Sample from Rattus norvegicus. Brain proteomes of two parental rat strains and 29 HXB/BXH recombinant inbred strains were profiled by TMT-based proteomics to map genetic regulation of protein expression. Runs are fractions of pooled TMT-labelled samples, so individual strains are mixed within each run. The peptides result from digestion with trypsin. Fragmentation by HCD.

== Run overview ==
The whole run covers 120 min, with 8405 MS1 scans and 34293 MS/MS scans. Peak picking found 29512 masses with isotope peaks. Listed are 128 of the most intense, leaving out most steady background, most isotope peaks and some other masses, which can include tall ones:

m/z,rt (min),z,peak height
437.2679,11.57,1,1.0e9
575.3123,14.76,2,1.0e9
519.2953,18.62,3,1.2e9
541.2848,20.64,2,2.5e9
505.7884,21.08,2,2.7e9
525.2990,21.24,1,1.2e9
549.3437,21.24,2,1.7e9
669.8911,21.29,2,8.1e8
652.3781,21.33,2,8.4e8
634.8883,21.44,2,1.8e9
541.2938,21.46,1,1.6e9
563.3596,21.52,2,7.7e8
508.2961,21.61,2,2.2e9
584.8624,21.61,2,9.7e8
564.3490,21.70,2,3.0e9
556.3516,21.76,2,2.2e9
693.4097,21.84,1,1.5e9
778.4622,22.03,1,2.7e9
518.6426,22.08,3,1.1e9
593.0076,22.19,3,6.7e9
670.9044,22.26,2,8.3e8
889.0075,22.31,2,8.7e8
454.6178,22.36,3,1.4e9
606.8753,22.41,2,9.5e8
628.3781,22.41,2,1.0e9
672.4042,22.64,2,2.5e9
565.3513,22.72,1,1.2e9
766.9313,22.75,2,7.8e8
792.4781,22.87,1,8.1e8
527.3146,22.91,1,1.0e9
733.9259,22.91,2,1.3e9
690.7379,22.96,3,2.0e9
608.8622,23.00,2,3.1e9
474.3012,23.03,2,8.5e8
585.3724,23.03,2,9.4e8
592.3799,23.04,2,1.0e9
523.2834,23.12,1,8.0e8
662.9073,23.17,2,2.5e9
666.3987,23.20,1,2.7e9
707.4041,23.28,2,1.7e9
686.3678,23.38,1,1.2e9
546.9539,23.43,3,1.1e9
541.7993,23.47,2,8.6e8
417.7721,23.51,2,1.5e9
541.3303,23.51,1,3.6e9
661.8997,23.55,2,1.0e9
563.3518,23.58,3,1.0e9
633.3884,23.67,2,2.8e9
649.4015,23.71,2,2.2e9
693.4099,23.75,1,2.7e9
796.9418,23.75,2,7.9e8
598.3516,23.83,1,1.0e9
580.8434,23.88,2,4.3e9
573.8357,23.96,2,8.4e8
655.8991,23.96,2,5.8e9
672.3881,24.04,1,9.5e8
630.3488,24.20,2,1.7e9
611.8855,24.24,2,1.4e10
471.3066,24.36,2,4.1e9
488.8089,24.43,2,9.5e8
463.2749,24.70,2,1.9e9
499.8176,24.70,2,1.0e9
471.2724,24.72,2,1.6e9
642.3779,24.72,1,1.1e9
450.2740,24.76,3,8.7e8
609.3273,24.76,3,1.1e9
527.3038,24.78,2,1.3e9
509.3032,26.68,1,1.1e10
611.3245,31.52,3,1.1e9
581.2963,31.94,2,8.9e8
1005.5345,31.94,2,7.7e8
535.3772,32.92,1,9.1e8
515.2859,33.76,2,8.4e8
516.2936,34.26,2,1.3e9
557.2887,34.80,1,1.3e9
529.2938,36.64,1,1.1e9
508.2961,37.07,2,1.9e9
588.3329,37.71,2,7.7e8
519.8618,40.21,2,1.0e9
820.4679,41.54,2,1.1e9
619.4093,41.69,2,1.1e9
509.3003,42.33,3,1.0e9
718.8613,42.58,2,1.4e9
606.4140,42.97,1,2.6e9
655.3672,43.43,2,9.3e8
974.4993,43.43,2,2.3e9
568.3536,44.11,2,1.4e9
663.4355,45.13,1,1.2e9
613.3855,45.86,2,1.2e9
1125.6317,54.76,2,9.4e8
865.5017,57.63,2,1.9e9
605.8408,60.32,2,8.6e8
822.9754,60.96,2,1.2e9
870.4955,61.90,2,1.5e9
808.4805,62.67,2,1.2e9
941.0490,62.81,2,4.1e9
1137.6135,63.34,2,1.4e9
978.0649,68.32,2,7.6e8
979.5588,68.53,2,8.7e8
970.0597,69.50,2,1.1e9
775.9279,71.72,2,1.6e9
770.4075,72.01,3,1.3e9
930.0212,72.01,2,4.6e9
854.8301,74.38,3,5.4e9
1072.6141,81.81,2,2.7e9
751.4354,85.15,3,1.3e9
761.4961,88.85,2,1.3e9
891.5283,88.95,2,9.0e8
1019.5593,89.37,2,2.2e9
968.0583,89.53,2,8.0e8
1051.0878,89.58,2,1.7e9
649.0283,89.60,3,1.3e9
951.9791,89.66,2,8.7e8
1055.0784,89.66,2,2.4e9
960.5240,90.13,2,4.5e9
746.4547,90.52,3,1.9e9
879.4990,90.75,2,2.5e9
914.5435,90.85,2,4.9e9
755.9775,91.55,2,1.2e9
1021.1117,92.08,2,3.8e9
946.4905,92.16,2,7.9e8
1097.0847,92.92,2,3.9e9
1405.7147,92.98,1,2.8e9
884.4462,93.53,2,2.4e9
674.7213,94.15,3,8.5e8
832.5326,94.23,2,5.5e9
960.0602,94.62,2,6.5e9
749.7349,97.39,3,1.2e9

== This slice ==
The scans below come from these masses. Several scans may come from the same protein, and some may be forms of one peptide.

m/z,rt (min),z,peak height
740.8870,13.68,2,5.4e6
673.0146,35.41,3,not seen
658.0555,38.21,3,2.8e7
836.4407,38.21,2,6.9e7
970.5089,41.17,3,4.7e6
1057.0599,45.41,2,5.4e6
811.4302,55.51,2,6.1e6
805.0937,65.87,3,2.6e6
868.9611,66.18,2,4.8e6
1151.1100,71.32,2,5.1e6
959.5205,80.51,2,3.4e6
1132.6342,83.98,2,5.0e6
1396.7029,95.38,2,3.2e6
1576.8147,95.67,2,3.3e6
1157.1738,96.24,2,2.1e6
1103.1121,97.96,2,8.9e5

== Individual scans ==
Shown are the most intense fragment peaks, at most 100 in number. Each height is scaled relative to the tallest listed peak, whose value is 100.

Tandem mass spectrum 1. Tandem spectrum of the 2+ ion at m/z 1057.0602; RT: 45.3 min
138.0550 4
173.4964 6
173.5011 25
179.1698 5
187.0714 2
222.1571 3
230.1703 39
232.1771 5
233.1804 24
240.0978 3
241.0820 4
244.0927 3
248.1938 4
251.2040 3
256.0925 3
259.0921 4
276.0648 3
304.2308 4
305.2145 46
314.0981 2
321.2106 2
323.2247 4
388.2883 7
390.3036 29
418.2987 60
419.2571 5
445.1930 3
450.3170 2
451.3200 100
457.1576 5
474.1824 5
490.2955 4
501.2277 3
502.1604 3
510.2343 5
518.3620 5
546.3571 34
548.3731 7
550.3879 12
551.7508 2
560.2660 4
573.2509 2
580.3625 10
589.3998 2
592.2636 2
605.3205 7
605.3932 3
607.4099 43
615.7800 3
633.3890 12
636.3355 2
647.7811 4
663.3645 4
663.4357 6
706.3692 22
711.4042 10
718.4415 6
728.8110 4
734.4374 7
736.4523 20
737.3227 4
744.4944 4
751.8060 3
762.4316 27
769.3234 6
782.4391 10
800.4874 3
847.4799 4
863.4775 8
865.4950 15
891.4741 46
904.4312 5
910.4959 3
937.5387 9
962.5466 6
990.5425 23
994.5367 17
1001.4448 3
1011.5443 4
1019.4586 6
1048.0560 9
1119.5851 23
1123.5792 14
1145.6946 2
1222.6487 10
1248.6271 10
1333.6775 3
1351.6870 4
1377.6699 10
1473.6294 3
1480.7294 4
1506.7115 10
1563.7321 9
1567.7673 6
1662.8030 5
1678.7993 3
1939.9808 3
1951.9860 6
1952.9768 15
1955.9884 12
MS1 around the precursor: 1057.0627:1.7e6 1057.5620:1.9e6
Putative peptide: [+304.2071]-LQSEEVEEEEGVK[+304.2071]
Assignment confidence: 0.99
Source protein: Calcium/calmodulin-dependent protein kinase type IV (Camk4, P13234)
Marked peaks:
y1	451.3200
y2	550.3879
y3	607.4099
y4	736.4523
y5	865.4950
y6	994.5367
y7	1123.5792
y8	1222.6487
y9	1351.6870
y10	1480.7294
y11	1567.7673
b1	418.2987
b2	546.3571
b3	633.3890
b4	762.4316
b5	891.4741
b6	990.5425
b7	1119.5851
b8	1248.6271
b9	1377.6699
b10	1506.7115
b11	1563.7321
b12	1662.8030
y3-18	589.3998
y4-18	718.4415
y5-18	847.4799
y9-18	1333.6775
y12-17	1678.7993
a1	390.3036
a2	518.3620
a3	605.3932
a4	734.4374
a5	863.4775
a6	962.5466
precursor-18^2+	1048.0560
internal-EG	187.0714
internal-EE-18	241.0820
internal-EE	259.0921
internal-SEEV	445.1930
internal-QSEE	474.1824
intact tag	305.2145

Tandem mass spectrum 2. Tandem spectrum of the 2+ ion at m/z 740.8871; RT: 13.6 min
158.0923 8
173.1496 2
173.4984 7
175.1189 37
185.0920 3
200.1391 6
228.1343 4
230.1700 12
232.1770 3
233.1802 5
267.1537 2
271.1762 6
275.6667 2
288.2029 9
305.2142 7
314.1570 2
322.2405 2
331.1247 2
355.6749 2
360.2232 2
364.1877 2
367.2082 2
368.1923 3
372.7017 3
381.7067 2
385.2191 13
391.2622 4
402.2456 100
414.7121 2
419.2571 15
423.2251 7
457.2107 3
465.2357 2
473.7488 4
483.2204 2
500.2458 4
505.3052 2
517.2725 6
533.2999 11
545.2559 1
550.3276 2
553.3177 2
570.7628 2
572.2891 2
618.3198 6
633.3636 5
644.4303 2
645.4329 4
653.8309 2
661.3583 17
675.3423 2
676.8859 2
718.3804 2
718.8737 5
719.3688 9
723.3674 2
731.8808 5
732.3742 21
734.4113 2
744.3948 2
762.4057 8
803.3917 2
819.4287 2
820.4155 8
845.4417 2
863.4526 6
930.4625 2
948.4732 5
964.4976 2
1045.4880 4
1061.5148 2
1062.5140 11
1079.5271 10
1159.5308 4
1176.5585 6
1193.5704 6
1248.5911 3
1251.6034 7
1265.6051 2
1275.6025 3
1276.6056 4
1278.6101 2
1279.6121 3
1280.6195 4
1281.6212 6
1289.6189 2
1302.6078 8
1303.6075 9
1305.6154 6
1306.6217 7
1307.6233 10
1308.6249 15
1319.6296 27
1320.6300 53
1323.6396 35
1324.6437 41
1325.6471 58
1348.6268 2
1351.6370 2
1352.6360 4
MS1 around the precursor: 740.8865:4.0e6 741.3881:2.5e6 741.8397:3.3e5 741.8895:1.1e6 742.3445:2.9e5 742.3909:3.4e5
Putative peptide: [+304.2071]-NNQTTTDNLR
Assignment confidence: 0.99
Source protein: CCR4-NOT transcription complex subunit 10 (Cnot10, Q5XIA4)
Marked peaks:
y1	175.1189
y2	288.2029
y3	402.2456
y4	517.2725
y5	618.3198
y6	719.3688
y7	820.4155
y8	948.4732
y9	1062.5140
b1	419.2571
b2	533.2999
b3	661.3583
b4	762.4057
b5	863.4526
b6	964.4976
b7	1079.5271
b8	1193.5704
y1-17	158.0923
y2-17	271.1762
y3-17	385.2191
y4-17	500.2458
y7-17	803.3917
y8-18	930.4625
y9-17	1045.4880
b4-18	744.3948
b5-18	845.4417
b7-18	1061.5148
b9-17	1289.6189
a1	391.2622
a2	505.3052
a3	633.3636
a4	734.4113
precursor-18^2+	731.8808
precursor-17^2+	732.3742
internal-NL-28	200.1391
internal-NL	228.1343
internal-TDN	331.1247
intact tag	305.2142

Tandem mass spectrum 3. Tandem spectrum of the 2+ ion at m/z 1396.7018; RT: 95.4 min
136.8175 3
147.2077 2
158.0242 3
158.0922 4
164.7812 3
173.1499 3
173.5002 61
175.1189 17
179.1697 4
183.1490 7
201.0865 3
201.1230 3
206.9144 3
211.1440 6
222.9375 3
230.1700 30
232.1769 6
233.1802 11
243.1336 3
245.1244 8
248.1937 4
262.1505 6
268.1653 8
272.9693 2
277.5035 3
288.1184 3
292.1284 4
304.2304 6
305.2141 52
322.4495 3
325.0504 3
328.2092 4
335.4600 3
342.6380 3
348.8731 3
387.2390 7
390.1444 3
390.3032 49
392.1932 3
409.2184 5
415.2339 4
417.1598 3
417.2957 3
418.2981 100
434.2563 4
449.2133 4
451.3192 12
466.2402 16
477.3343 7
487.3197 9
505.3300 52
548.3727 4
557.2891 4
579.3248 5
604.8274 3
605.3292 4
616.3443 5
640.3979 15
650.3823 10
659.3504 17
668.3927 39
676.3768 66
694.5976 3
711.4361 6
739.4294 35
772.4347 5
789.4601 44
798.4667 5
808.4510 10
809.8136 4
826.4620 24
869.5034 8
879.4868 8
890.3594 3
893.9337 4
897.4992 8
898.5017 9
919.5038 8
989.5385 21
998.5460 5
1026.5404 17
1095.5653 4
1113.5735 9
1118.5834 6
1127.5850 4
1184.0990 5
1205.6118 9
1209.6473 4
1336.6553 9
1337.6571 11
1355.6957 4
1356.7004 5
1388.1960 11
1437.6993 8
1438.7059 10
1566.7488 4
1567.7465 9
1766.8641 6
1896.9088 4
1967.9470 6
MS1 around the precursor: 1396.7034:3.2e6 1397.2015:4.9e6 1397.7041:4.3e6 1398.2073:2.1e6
Putative peptide: [+304.2071]-LSYASAESLETMSEAELPLGFSR
Assignment confidence: 0.99
Source protein: SRC kinase signaling inhibitor 1 (Srcin1, Q9QXY2)
Marked peaks:
y1	175.1189
y2	262.1505
y3	409.2184
y4	466.2402
y5	579.3248
y6	676.3768
y7	789.4601
y9	989.5385
y10	1118.5834
y11	1205.6118
y12	1336.6553
y13	1437.6993
y14	1566.7488
y16	1766.8641
b1	418.2981
b2	505.3300
b3	668.3927
b4	739.4294
b5	826.4620
b6	897.4992
b7	1026.5404
b8	1113.5735
b10	1355.6957
y1-17	158.0922
y2-17	245.1244
y3-17	392.1932
y4-17	449.2133
y6-17	659.3504
y7-17	772.4347
b2-18	487.3197
b3-18	650.3823
b5-18	808.4510
b6-18	879.4868
b8-18	1095.5653
a1	390.3032
a2	477.3343
a3	640.3979
a4	711.4361
a5	798.4667
a6	869.5034
a7	998.5460
precursor-17^2+	1388.1960
internal-LP-28	183.1490
internal-AE	201.0865
internal-SL	201.1230
internal-LP	211.1440
internal-LE	243.1336
internal-PLG	268.1653
internal-SAE	288.1184
internal-GFS	292.1284
internal-PLGF	415.2339
internal-SEAE	417.1598
intact tag	305.2141
b6 isotope	898.5017
y12 isotope	1337.6571
b10 isotope	1356.7004
y13 isotope	1438.7059

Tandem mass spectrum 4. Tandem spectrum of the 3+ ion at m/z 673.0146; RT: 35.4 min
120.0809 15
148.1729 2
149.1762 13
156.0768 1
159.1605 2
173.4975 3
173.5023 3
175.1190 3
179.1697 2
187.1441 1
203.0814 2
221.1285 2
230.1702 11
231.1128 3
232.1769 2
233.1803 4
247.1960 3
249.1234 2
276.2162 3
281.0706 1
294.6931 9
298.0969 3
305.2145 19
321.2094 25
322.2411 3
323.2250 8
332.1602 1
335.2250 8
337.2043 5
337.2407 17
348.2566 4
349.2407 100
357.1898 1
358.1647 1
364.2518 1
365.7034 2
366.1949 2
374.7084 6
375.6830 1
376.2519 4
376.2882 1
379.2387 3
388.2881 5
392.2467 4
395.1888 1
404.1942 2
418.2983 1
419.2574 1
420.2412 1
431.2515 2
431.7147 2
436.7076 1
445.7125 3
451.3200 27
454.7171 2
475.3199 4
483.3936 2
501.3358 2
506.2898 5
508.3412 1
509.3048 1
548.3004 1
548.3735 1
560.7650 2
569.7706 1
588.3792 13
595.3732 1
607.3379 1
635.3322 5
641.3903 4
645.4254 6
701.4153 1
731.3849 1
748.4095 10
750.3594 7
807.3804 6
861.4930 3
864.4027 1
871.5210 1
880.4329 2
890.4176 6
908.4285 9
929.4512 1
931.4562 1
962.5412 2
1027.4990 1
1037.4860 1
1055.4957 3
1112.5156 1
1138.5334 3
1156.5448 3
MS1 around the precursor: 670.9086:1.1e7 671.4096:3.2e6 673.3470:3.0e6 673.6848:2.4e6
Putative peptide: [+304.2071]-SNEDGTFTIC[+57.0215]HK[+304.2071]
Assignment confidence: 0.99
Source protein: Copine-9 (Cpne9, Q5BJS7)
Marked peaks:
y1	451.3200
y2	588.3792
y2^2+	294.6931
y3	748.4095
y3^2+	374.7084
y4	861.4930
y4^2+	431.2515
y5	962.5412
b1	392.2467
b2	506.2898
b3	635.3322
b4	750.3594
b5	807.3804
b6	908.4285
b7	1055.4957
b8	1156.5448
y3-17	731.3849
y3-17^2+	366.1949
b6-18	890.4176
b7-18	1037.4860
b8-18	1138.5334
a1	364.2518
a3	607.3379
a6	880.4329
a7	1027.4990
imm. F	120.0809
intact tag	305.2145

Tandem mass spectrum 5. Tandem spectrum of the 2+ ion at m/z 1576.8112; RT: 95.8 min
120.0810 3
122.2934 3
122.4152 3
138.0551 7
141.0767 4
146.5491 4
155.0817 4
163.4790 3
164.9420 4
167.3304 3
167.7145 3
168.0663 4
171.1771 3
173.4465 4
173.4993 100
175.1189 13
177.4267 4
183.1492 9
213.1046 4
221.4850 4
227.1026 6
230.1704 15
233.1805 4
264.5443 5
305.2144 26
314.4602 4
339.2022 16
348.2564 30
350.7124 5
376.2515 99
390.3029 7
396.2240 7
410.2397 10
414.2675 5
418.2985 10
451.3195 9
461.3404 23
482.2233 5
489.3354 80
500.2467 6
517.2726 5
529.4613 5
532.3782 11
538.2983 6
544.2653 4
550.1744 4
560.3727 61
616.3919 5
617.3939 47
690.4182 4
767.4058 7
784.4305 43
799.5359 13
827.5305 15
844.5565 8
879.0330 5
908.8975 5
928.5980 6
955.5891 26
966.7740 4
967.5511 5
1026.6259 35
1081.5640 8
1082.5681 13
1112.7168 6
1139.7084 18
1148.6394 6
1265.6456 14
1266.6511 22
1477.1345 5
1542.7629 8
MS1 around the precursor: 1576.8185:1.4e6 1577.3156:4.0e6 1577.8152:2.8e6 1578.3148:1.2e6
Putative peptide: [+304.2071]-ALAGPLQAIPEMDFEPSPAEPLGNVER
Assignment confidence: 0.99
Source protein: Rho guanine nucleotide exchange factor 33 (Arhgef33, A0ABK0L5X8)
Marked peaks:
y1	175.1189
y4	517.2726
y7	784.4305
y10	1081.5640
y12	1265.6456
b1	376.2515
b2	489.3354
b3	560.3727
b4	617.3939
b6	827.5305
b7	955.5891
b8	1026.6259
b9	1139.7084
y4-17	500.2467
y7-17	767.4058
a1	348.2564
a2	461.3404
a3	532.3782
a6	799.5359
internal-GP	155.0817
internal-PE	227.1026
internal-PLQ	339.2022
internal-GPLQ	396.2240
internal-PLQA	410.2397
internal-PSPAE	482.2233
imm. F	120.0810
intact tag	305.2144

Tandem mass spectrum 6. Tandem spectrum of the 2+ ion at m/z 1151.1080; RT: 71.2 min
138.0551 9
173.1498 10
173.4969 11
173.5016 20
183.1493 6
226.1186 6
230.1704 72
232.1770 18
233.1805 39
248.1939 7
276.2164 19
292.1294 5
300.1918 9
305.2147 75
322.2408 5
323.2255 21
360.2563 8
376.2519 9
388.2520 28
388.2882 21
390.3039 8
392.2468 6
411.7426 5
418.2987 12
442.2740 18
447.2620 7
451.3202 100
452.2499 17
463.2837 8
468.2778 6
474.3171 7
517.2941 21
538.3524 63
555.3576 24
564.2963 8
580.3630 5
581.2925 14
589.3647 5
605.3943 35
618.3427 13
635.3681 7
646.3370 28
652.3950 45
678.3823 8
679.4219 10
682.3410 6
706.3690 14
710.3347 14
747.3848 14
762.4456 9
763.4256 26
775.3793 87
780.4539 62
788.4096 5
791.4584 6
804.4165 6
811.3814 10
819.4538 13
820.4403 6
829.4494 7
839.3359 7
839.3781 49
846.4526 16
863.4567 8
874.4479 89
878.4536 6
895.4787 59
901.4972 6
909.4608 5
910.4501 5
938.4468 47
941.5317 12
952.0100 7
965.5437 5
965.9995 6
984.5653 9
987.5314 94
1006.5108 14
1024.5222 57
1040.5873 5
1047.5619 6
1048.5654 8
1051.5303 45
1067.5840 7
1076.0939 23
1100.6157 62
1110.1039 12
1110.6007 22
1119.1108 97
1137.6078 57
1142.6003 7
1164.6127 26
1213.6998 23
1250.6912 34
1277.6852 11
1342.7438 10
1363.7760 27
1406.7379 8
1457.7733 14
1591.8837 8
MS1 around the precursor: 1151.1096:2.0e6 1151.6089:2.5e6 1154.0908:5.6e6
Putative peptide: [+304.2071]-M[+15.9949]EEEVLLLEDQNSK[+304.2071]
Assignment confidence: 0.99
Source protein: Myosin-10 (Myh10, Q9JLT0)
Marked peaks:
y1	451.3202
y2	538.3524
y3	652.3950
y4	780.4539
y5	895.4787
y6	1024.5222
y7	1137.6078
y8	1250.6912
y9	1363.7760
y11	1591.8837
b1	452.2499
b2	581.2925
b3	710.3347
b4	839.3781
b5	938.4468
b6	1051.5303
b7	1164.6127
b9	1406.7379
y3-17	635.3681
y4-18	762.4456
y4-17	763.4256
y5-17	878.4536
y6-18	1006.5108
b2-64	517.2941
b3-64	646.3370
b4-64	775.3793
b5-64	874.4479
b6-64	987.5314
b7-64	1100.6157
b8-64	1213.6998
b9-64	1342.7438
b10-64	1457.7733
a3	682.3410
a4	811.3814
a5	910.4501
precursor-64^2+	1119.1108
precursor-17^2+	1142.6003
intact tag	305.2147

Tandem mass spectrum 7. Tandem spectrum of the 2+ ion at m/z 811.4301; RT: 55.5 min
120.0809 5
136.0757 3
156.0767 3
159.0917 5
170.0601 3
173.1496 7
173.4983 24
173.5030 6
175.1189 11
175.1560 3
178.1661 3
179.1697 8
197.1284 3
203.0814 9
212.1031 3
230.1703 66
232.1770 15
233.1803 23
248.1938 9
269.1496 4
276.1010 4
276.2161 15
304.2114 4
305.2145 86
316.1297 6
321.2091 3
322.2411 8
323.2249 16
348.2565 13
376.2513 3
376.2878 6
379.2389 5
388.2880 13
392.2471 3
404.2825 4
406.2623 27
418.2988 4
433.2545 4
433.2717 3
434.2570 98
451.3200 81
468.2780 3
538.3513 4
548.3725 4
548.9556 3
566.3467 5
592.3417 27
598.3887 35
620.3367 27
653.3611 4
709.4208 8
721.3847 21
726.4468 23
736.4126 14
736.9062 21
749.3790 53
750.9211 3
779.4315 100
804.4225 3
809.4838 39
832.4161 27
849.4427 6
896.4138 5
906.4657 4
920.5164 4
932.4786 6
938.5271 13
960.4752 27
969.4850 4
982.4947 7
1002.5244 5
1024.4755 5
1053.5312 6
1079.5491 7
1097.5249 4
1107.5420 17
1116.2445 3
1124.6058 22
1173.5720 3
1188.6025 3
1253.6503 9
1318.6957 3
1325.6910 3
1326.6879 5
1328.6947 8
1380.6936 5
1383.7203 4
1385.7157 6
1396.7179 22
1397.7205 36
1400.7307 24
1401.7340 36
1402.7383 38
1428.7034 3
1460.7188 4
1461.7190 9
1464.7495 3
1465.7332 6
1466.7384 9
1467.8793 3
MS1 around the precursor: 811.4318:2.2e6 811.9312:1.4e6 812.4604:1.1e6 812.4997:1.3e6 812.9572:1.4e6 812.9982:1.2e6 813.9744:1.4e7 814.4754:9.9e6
Putative peptide: [+304.2071]-EWEM[+15.9949]QFK[+304.2071]
Assignment confidence: 0.95
Source protein: Membrane-associated progesterone receptor component 2 (Pgrmc2, Q5XIU9)
Marked peaks:
y1	451.3200
y2	598.3887
y3	726.4468
y5	1002.5244
y6	1188.6025
b1	434.2570
b2	620.3367
b3	749.3790
b4	896.4138
b5	1024.4755
y3-17	709.4208
y4-64	809.4838
y5-64	938.5271
y6-64	1124.6058
b4-64	832.4161
b5-64	960.4752
b6-64	1107.5420
a1	406.2623
a2	592.3417
a3	721.3847
precursor-64^2+	779.4315
imm. F	120.0809
imm. W	159.0917
intact tag	305.2145

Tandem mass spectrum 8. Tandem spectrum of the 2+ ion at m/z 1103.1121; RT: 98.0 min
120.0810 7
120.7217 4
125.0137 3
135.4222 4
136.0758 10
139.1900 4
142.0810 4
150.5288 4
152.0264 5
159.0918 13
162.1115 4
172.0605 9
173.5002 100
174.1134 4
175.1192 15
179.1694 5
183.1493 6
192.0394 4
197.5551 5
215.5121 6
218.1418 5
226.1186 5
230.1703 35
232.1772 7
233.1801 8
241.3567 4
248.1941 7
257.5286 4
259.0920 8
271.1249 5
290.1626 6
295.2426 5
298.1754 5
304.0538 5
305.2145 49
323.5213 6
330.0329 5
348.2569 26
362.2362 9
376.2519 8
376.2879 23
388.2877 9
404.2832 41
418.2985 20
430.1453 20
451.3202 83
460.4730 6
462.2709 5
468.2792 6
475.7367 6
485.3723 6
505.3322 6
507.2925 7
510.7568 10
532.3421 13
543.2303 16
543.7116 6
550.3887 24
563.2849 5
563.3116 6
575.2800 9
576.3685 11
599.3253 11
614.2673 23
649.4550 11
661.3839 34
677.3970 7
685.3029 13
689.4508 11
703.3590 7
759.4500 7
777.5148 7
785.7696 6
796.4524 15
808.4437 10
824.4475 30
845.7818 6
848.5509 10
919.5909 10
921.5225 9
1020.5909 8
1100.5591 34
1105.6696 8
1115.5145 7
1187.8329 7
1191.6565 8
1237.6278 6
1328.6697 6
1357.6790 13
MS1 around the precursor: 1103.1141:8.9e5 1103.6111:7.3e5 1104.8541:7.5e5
Putative peptide: [+304.2071]-VQEYFEWAAQVVK[+304.2071]
Assignment confidence: 0.99
Source protein: Guanosine-3',5'-bis(diphosphate) 3'-pyrophosphohydrolase MESH1 (Hddc3, A0A8I5ZQC5)
Marked peaks:
y1	451.3202
y2	550.3887
y3	649.4550
y4	777.5148
y5	848.5509
y6	919.5909
y7	1105.6696
b1	404.2832
b2	532.3421
b3	661.3839
b4	824.4475
b6	1100.5591
b8	1357.6790
a1	376.2879
a4	796.4524
imm. F	120.0810
imm. Y	136.0758
imm. W	159.0918
intact tag	305.2145

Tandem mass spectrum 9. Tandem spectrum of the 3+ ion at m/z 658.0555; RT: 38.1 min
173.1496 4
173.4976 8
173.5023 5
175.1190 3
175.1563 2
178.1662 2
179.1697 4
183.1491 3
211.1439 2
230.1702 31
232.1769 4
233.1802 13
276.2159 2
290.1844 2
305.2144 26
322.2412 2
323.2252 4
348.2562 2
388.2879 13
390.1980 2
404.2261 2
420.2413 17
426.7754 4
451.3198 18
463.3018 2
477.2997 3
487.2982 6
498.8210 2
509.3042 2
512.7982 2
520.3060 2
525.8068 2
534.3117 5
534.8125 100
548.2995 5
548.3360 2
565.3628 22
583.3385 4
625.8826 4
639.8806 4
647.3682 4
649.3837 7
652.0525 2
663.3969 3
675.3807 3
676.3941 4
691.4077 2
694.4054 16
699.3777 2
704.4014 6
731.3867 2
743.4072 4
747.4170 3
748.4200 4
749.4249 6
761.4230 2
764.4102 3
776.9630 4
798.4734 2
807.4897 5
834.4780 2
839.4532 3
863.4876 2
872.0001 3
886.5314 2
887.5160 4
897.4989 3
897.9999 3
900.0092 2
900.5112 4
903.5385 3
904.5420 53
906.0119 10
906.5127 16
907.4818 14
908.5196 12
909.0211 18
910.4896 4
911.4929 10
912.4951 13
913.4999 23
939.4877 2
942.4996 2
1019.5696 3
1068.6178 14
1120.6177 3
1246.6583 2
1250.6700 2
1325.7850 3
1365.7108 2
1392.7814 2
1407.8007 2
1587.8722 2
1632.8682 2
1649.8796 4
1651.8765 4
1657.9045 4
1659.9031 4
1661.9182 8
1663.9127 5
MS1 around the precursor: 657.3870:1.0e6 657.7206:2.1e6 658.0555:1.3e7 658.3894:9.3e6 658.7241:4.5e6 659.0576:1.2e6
Putative peptide: [+304.2071]-DK[+304.2071]TDPLENK[+304.2071]
Assignment confidence: 0.99
Source protein: Calcium/calmodulin-dependent protein kinase type IV (Camk4, P13234)
Marked peaks:
y1	451.3198
y2	565.3628
y3	694.4054
y4	807.4897
y5	904.5420
y6	1019.5696
y7	1120.6177
y8^2+	776.9630
b1	420.2413
b2^2+	426.7754
b3^2+	477.2997
b4	1068.6178
b4^2+	534.8125
b5^2+	583.3385
b6^2+	639.8806
b7	1407.8007
b7^2+	704.4014
b8^2+	761.4230
y2-17	548.3360
y3-18	676.3941
y5-18	886.5314
y5-17	887.5160
b4-18^2+	525.8068
precursor-18^3+	652.0525
internal-PL-28	183.1491
internal-PL	211.1439
internal-K[+304.2071]TD	649.3837
intact tag	305.2144

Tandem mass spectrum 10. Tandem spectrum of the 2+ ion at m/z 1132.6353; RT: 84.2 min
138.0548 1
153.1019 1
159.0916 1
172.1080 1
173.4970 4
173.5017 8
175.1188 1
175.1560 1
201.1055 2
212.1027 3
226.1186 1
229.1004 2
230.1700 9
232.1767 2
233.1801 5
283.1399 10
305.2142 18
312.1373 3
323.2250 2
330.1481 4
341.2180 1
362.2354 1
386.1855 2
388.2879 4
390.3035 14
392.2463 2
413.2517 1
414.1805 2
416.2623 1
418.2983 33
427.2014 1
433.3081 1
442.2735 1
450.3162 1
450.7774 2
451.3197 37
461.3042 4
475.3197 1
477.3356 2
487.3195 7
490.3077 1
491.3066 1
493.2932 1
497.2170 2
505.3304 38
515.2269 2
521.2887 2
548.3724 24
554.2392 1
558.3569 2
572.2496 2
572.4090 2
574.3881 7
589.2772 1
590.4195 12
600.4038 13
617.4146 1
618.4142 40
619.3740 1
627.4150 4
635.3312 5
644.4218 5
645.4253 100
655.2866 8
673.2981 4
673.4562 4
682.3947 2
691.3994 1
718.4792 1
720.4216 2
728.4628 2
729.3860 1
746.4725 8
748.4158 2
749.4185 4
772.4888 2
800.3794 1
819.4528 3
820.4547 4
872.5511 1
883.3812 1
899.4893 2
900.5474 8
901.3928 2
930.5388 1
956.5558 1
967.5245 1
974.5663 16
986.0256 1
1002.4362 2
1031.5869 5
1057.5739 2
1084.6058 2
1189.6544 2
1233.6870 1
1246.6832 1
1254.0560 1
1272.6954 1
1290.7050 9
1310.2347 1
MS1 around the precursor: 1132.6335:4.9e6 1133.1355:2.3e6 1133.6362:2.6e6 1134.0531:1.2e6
Putative peptide: [+304.2071]-ISLPGQMTGTPMTPPK[+304.2071]
Assignment confidence: 0.99
Source protein: Golgi reassembly stacking protein 2 (Gorasp2, A0A8I6A616)
Marked peaks:
y1	451.3197
y2	548.3724
y3	645.4253
y4	746.4725
y6	974.5663
y9	1233.6870
b1	418.2983
b2	505.3304
b3	618.4142
b5	772.4888
b6	900.5474
b7	1031.5869
b9	1189.6544
b10	1290.7050
y1-18	433.3081
y3-18	627.4150
y4-18	728.4628
y6-18	956.5558
b2-18	487.3195
b3-18	600.4038
b10-18	1272.6954
a1	390.3035
a2	477.3356
a3	590.4195
a6	872.5511
internal-PM-28	201.1055
internal-PM	229.1004
internal-PGQ	283.1399
internal-TPM-18	312.1373
internal-TPM	330.1481
internal-PGQM	414.1805
internal-PMTP	427.2014
internal-PGQMT	515.2269
internal-PGQMTG	572.2496
intact tag	305.2142

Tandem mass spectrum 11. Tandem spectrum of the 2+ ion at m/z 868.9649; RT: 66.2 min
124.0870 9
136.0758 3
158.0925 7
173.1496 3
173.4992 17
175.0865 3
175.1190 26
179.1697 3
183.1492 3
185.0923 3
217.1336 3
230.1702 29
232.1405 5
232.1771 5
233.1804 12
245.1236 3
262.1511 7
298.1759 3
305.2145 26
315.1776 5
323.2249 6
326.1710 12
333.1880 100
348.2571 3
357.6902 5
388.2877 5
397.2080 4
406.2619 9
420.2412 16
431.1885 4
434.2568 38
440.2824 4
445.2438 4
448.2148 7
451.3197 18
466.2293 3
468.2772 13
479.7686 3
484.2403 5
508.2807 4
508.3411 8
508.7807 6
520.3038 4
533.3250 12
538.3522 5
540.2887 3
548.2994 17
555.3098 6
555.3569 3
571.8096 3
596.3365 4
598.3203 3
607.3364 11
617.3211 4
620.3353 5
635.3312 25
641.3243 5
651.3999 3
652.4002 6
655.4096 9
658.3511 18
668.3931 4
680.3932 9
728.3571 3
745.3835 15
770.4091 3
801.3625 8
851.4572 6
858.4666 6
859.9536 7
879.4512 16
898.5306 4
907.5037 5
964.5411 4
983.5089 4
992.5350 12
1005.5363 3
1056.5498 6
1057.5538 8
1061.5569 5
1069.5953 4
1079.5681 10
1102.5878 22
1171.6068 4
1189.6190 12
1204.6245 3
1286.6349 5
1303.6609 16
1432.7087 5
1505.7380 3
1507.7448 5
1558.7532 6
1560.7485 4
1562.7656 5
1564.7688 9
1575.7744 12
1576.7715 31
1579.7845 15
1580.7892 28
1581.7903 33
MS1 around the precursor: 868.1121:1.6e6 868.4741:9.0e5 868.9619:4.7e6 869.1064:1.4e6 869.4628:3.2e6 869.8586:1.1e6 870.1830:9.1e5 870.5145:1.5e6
Putative peptide: [+304.2071]-ENSPFLSPLDASR
Assignment confidence: 0.90
Source protein: Solute carrier family 12 member 4 (Slc12a4, Q63632)
Marked peaks:
y1	175.1190
y2	262.1511
y3	333.1880
y4	448.2148
y6	658.3511
y7	745.3835
y8	858.4666
y9	1005.5363
y10	1102.5878
y11	1189.6190
y12	1303.6609
b1	434.2568
b2	548.2994
b3	635.3312
b5	879.4512
b6	992.5350
b7	1079.5681
y1-17	158.0925
y2-17	245.1236
y3-18	315.1776
y4-17	431.1885
y6-17	641.3243
y7-17	728.3571
y11-18	1171.6068
y12-17	1286.6349
b3-18	617.3211
b7-18	1061.5569
a1	406.2619
a2	520.3038
a3	607.3364
a5	851.4572
a6	964.5411
precursor-18^2+	859.9536
internal-SP	185.0923
internal-LSP	298.1759
internal-PLD	326.1710
internal-PLDA	397.2080
internal-SPFL	445.2438
internal-PLDAS	484.2403
intact tag	305.2145

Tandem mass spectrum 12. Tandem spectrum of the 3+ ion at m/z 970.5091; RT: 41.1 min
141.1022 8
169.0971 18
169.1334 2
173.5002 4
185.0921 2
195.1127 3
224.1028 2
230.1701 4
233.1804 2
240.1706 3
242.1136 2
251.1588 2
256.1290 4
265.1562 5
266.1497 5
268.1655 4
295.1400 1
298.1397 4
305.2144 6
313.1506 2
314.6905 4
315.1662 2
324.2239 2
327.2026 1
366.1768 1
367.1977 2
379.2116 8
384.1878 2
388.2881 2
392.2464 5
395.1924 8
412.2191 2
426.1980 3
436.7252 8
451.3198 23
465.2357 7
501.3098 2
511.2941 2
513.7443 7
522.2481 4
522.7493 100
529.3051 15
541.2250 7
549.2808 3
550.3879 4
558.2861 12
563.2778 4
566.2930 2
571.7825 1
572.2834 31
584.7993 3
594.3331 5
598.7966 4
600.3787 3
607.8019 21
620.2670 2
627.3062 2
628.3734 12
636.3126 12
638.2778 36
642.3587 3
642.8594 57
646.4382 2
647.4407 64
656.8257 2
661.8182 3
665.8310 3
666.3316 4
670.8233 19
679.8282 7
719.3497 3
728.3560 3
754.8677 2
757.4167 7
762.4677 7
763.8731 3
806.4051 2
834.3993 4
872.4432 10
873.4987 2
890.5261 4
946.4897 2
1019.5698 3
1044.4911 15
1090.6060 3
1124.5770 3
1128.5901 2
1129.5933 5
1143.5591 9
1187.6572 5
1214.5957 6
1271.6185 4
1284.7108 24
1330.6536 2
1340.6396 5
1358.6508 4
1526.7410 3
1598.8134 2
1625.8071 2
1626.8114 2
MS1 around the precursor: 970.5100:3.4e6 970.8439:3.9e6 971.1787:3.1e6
Putative peptide: [+304.2071]-SHVEDGDVAGSPAVPPAEQDPVK[+304.2071]
Assignment confidence: 0.99
Source protein: Ribosome-binding protein 1 (Rrbp1, F1M853)
Marked peaks:
y1	451.3198
y2	550.3879
y3	647.4407
y3^2+	324.2239
y4	762.4677
y5	890.5261
y6	1019.5698
y7	1090.6060
y8	1187.6572
y8^2+	594.3331
y9	1284.7108
y9^2+	642.8594
b1	392.2464
b2	529.3051
b2^2+	265.1562
b3	628.3734
b3^2+	314.6905
b4	757.4167
b4^2+	379.2116
b5	872.4432
b5^2+	436.7252
b6^2+	465.2357
b7	1044.4911
b7^2+	522.7493
b8	1143.5591
b8^2+	572.2834
b9	1214.5957
b9^2+	607.8019
b10	1271.6185
b10^2+	636.3126
b11	1358.6508
b11^2+	679.8282
b12^2+	728.3560
b13	1526.7410
b13^2+	763.8731
b14	1625.8071
y5-17	873.4987
b2-18	511.2941
b7-18^2+	513.7443
b8-18^2+	563.2778
b9-18^2+	598.7966
b10-18^2+	627.3062
b11-18	1340.6396
b11-18^2+	670.8233
b12-18^2+	719.3497
b13-18^2+	754.8677
a2	501.3098
a3	600.3787
a11	1330.6536
internal-PA-28	141.1022
internal-PA	169.0971
internal-SP	185.0921
internal-PP	195.1127
internal-GSP-18	224.1028
internal-GSP	242.1136
internal-SPA	256.1290
internal-PPA	266.1497
internal-PAV	268.1655
internal-PAE	298.1397
internal-AGSP	313.1506
internal-VAGS	315.1662
internal-HVE	366.1768
internal-PPAE	395.1924
internal-PAEQ	426.1980
internal-PAEQD	541.2250
internal-PPAEQD	638.2778
intact tag	305.2144
b14 isotope	1626.8114

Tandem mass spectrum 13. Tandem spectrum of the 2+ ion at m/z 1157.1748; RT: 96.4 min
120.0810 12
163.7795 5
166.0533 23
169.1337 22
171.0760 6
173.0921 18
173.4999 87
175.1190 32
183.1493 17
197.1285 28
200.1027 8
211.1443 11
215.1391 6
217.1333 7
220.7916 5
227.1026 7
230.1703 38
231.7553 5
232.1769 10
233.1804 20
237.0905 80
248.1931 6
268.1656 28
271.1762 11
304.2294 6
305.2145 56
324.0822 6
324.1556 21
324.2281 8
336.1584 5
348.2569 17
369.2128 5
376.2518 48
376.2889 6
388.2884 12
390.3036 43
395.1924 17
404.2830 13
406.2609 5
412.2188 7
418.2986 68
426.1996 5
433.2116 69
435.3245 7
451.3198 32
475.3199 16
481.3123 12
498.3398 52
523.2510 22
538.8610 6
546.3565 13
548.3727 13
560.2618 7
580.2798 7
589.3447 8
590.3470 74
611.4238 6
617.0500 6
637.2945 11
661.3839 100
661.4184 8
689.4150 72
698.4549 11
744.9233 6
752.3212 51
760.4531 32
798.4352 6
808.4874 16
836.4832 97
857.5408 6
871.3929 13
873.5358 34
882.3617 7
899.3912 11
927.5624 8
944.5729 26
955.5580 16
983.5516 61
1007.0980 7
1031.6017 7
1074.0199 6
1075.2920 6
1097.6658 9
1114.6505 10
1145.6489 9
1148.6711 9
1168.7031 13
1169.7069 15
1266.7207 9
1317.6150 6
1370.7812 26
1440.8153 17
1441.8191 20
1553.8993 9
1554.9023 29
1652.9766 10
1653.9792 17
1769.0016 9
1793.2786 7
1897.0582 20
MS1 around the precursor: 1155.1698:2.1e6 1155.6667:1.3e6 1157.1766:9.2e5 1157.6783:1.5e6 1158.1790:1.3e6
Putative peptide: [+304.2071]-LQDVLASNAGLTQSIPILR
Assignment confidence: 0.99
Source protein: Proline-rich coiled-coil 2B (Prrc2b, D3ZZ51)
Marked peaks:
y1	175.1190
y4	498.3398
y5	611.4238
y6	698.4549
y8	927.5624
y10	1097.6658
y11	1168.7031
y14	1440.8153
y15	1553.8993
y16	1652.9766
b1	418.2986
b2	546.3565
b3	661.3839
b4	760.4531
b5	873.5358
b6	944.5729
b7	1031.6017
b8	1145.6489
y2-17	271.1762
y4-17	481.3123
a1	390.3036
precursor-17^2+	1148.6711
internal-IPI	324.2281
intact tag	305.2145
y11 isotope	1169.7069
y14 isotope	1441.8191
y16 isotope	1653.9792

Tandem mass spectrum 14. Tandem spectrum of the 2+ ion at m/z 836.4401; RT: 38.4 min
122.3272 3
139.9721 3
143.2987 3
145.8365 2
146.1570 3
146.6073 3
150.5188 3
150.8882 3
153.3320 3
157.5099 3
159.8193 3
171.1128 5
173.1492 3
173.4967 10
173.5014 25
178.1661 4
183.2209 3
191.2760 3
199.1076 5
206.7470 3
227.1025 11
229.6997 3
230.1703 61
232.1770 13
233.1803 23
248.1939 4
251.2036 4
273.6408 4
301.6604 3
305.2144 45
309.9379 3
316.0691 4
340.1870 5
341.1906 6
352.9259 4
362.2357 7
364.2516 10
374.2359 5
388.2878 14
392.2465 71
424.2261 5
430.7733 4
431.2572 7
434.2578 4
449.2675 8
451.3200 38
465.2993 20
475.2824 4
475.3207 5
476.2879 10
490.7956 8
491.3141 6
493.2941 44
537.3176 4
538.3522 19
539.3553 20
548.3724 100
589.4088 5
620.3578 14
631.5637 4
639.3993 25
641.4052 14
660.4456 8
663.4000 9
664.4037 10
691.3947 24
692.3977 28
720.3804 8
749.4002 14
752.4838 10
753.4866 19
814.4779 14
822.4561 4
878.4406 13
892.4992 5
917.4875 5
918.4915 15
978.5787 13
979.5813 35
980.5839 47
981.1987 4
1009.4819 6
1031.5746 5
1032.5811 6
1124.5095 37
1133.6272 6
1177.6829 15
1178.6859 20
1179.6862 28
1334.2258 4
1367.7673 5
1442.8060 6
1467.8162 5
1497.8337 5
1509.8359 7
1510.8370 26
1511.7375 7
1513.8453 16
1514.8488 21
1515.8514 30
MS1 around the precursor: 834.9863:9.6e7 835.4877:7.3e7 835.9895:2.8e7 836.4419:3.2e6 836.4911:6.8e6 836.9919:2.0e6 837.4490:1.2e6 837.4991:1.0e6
Putative peptide: [+304.2071]-SVEEEMDPK[+304.2071]
Assignment confidence: 0.99
Source protein: Calcium/calmodulin-dependent protein kinase type IV (Camk4, P13234)
Marked peaks:
y1	451.3200
y2	548.3724
y3	663.4000
b1	392.2465
b2	491.3141
b3	620.3578
b4	749.4002
b5	878.4406
b6	1009.4819
b7	1124.5095
a1	364.2516
intact tag	305.2144
Apparently also in the isolation window: [+304.2071]-STPTPELTSK[+304.2071] (2+), giving b2 493.2941, y2 538.3522, y3 639.3993, b4 691.3947, y4 752.4838, b6 917.4875, y6 978.5787

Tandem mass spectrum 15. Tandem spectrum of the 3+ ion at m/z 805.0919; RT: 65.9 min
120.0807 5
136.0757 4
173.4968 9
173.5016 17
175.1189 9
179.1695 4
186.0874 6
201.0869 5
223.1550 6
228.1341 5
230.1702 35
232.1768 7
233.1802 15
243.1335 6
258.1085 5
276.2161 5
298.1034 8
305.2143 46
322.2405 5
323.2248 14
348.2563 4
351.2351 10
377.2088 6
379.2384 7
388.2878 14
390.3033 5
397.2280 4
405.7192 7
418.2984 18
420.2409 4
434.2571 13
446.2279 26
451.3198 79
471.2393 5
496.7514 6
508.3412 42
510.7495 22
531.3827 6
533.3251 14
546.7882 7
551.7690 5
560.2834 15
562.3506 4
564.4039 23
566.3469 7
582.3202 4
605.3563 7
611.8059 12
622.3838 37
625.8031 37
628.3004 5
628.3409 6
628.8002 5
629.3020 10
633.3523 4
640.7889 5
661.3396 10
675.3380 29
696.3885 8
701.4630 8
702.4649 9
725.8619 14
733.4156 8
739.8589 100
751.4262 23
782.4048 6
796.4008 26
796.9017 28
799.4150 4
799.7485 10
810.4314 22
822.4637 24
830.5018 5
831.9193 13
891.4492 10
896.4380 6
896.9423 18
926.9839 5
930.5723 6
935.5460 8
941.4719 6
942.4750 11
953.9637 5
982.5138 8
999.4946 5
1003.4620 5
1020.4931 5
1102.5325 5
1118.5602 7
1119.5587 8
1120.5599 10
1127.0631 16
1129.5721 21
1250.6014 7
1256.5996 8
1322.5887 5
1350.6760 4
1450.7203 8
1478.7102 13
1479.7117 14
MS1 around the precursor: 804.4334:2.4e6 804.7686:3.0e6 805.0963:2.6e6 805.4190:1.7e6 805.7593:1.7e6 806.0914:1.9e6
Putative peptide: [+304.2071]-EERGDEVMVELAENGK[+304.2071]
Assignment confidence: 0.99
Source protein: Myosin-10 (Myh10, Q9JLT0)
Marked peaks:
y1	451.3198
y2	508.3412
y3	622.3838
y4	751.4262
y5	822.4637
y6	935.5460
b1	434.2571
b5	891.4492
b5^2+	446.2279
b6	1020.4931
b6^2+	510.7495
b7	1119.5587
b7^2+	560.2834
b8	1250.6014
b8^2+	625.8031
b9^2+	675.3380
b10	1478.7102
b10^2+	739.8589
b11^2+	796.4008
b12^2+	831.9193
b13^2+	896.4380
y3-17	605.3563
y4-18	733.4156
b6-17	1003.4620
b7-17	1102.5325
b7-17^2+	551.7690
a10	1450.7203
precursor-17^3+	799.4150
internal-AE	201.0869
internal-EL	243.1335
intact tag	305.2143
b11^2+ isotope	796.9017
precursor-17^3+ isotope	799.7485
b7 isotope	1120.5599
b10 isotope	1479.7117
Apparently also in the isolation window: [+304.2071]-LDYGGMGQEVQVEHIK[+304.2071] (3+), giving b2 533.3251, y2 564.4039, b3 696.3885, y3 701.4630, b5 810.4314, y4 830.5018, b6 941.4719

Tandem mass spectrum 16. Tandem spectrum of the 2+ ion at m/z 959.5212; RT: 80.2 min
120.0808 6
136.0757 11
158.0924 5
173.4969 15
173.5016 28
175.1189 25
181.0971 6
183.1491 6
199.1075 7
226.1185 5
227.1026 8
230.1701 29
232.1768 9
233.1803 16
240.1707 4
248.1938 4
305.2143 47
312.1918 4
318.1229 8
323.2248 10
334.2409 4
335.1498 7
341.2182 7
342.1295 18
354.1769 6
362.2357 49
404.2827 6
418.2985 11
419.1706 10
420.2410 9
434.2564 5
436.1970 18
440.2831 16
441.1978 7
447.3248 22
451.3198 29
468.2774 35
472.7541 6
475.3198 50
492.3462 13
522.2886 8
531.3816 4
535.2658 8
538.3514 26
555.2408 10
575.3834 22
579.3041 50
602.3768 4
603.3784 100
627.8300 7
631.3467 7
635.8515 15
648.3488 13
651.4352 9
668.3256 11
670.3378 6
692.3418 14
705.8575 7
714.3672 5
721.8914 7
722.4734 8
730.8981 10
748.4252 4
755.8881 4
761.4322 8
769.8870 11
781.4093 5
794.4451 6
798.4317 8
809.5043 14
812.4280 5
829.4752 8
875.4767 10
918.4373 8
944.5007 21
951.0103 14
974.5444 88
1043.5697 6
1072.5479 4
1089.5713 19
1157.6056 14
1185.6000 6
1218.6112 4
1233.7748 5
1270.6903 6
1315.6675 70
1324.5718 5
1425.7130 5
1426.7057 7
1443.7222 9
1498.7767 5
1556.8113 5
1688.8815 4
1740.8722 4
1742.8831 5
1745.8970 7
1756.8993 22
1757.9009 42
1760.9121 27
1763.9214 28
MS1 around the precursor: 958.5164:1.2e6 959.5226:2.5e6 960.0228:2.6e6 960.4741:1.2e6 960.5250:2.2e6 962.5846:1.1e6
Putative peptide: [+304.2071]-GLQPEDVNLLVTC[+57.0215]R
Assignment confidence: 0.99
Source protein: Sodium/myo-inositol cotransporter (Slc5a3, A0A8I6GM79)
Marked peaks:
y1	175.1189
y2	335.1498
y3	436.1970
y4	535.2658
y5	648.3488
y6	761.4322
y7	875.4767
y8	974.5444
y9	1089.5713
y10	1218.6112
y11	1315.6675
y12	1443.7222
y13	1556.8113
b1	362.2357
b2	475.3198
b3	603.3784
b5	829.4752
b6	944.5007
b7	1043.5697
b8	1157.6056
b9	1270.6903
y1-17	158.0924
y2-17	318.1229
y3-17	419.1706
y9-17	1072.5479
y12-18	1425.7130
y12-17	1426.7057
a1	334.2409
a2	447.3248
a3	575.3834
precursor-17^2+	951.0103
internal-PE-28	199.1075
internal-QP	226.1185
internal-PE	227.1026
internal-NLL	341.2182
internal-PED	342.1295
internal-VNLL	440.2831
internal-PEDV	441.1978
internal-PEDVN	555.2408
internal-PEDVNL	668.3256
intact tag	305.2143

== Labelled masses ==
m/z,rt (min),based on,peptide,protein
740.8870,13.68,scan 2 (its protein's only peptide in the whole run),[+304.2071]-NNQTTTDNLR,Cnot10 (rests on one peptide)
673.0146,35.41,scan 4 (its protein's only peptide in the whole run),[+304.2071]-SNEDGTFTIC[+57.0215]HK[+304.2071],Cpne9 (rests on one peptide)
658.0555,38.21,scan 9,[+304.2071]-DK[+304.2071]TDPLENK[+304.2071],Camk4
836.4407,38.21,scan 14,[+304.2071]-SVEEEMDPK[+304.2071],Camk4
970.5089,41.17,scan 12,[+304.2071]-SHVEDGDVAGSPAVPPAEQDPVK[+304.2071],Rrbp1
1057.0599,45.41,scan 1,[+304.2071]-LQSEEVEEEEGVK[+304.2071],Camk4
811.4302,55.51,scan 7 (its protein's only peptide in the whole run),[+304.2071]-EWEM[+15.9949]QFK[+304.2071],Pgrmc2 (rests on one peptide)
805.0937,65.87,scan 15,[+304.2071]-EERGDEVMVELAENGK[+304.2071],Myh10
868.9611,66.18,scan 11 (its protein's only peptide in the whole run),[+304.2071]-ENSPFLSPLDASR,Slc12a4 (rests on one peptide)
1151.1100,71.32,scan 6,[+304.2071]-M[+15.9949]EEEVLLLEDQNSK[+304.2071],Myh10
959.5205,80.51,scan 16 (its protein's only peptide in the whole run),[+304.2071]-GLQPEDVNLLVTC[+57.0215]R,Slc5a3 (rests on one peptide)
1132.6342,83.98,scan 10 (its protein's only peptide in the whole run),[+304.2071]-ISLPGQMTGTPMTPPK[+304.2071],Gorasp2 (rests on one peptide)
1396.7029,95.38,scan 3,[+304.2071]-LSYASAESLETMSEAELPLGFSR,Srcin1
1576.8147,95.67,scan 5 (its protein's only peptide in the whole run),[+304.2071]-ALAGPLQAIPEMDFEPSPAEPLGNVER,Arhgef33 (rests on one peptide)
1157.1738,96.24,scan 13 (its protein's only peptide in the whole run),[+304.2071]-LQDVLASNAGLTQSIPILR,Prrc2b (rests on one peptide)
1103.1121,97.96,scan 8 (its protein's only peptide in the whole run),[+304.2071]-VQEYFEWAAQVVK[+304.2071],Hddc3 (rests on one peptide)

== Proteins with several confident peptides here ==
- Scans 1, 9 and 14: 3 peptides of Calcium/calmodulin-dependent protein kinase type IV (Camk4, P13234). These scans cover residues 363-371, 390-402 and 443-451 of its 474 residues.
- Scans 6 and 15: 2 peptides of Myosin-10 (Myh10, Q9JLT0). These scans cover residues 52-67 and 983-996 of its 1976 residues.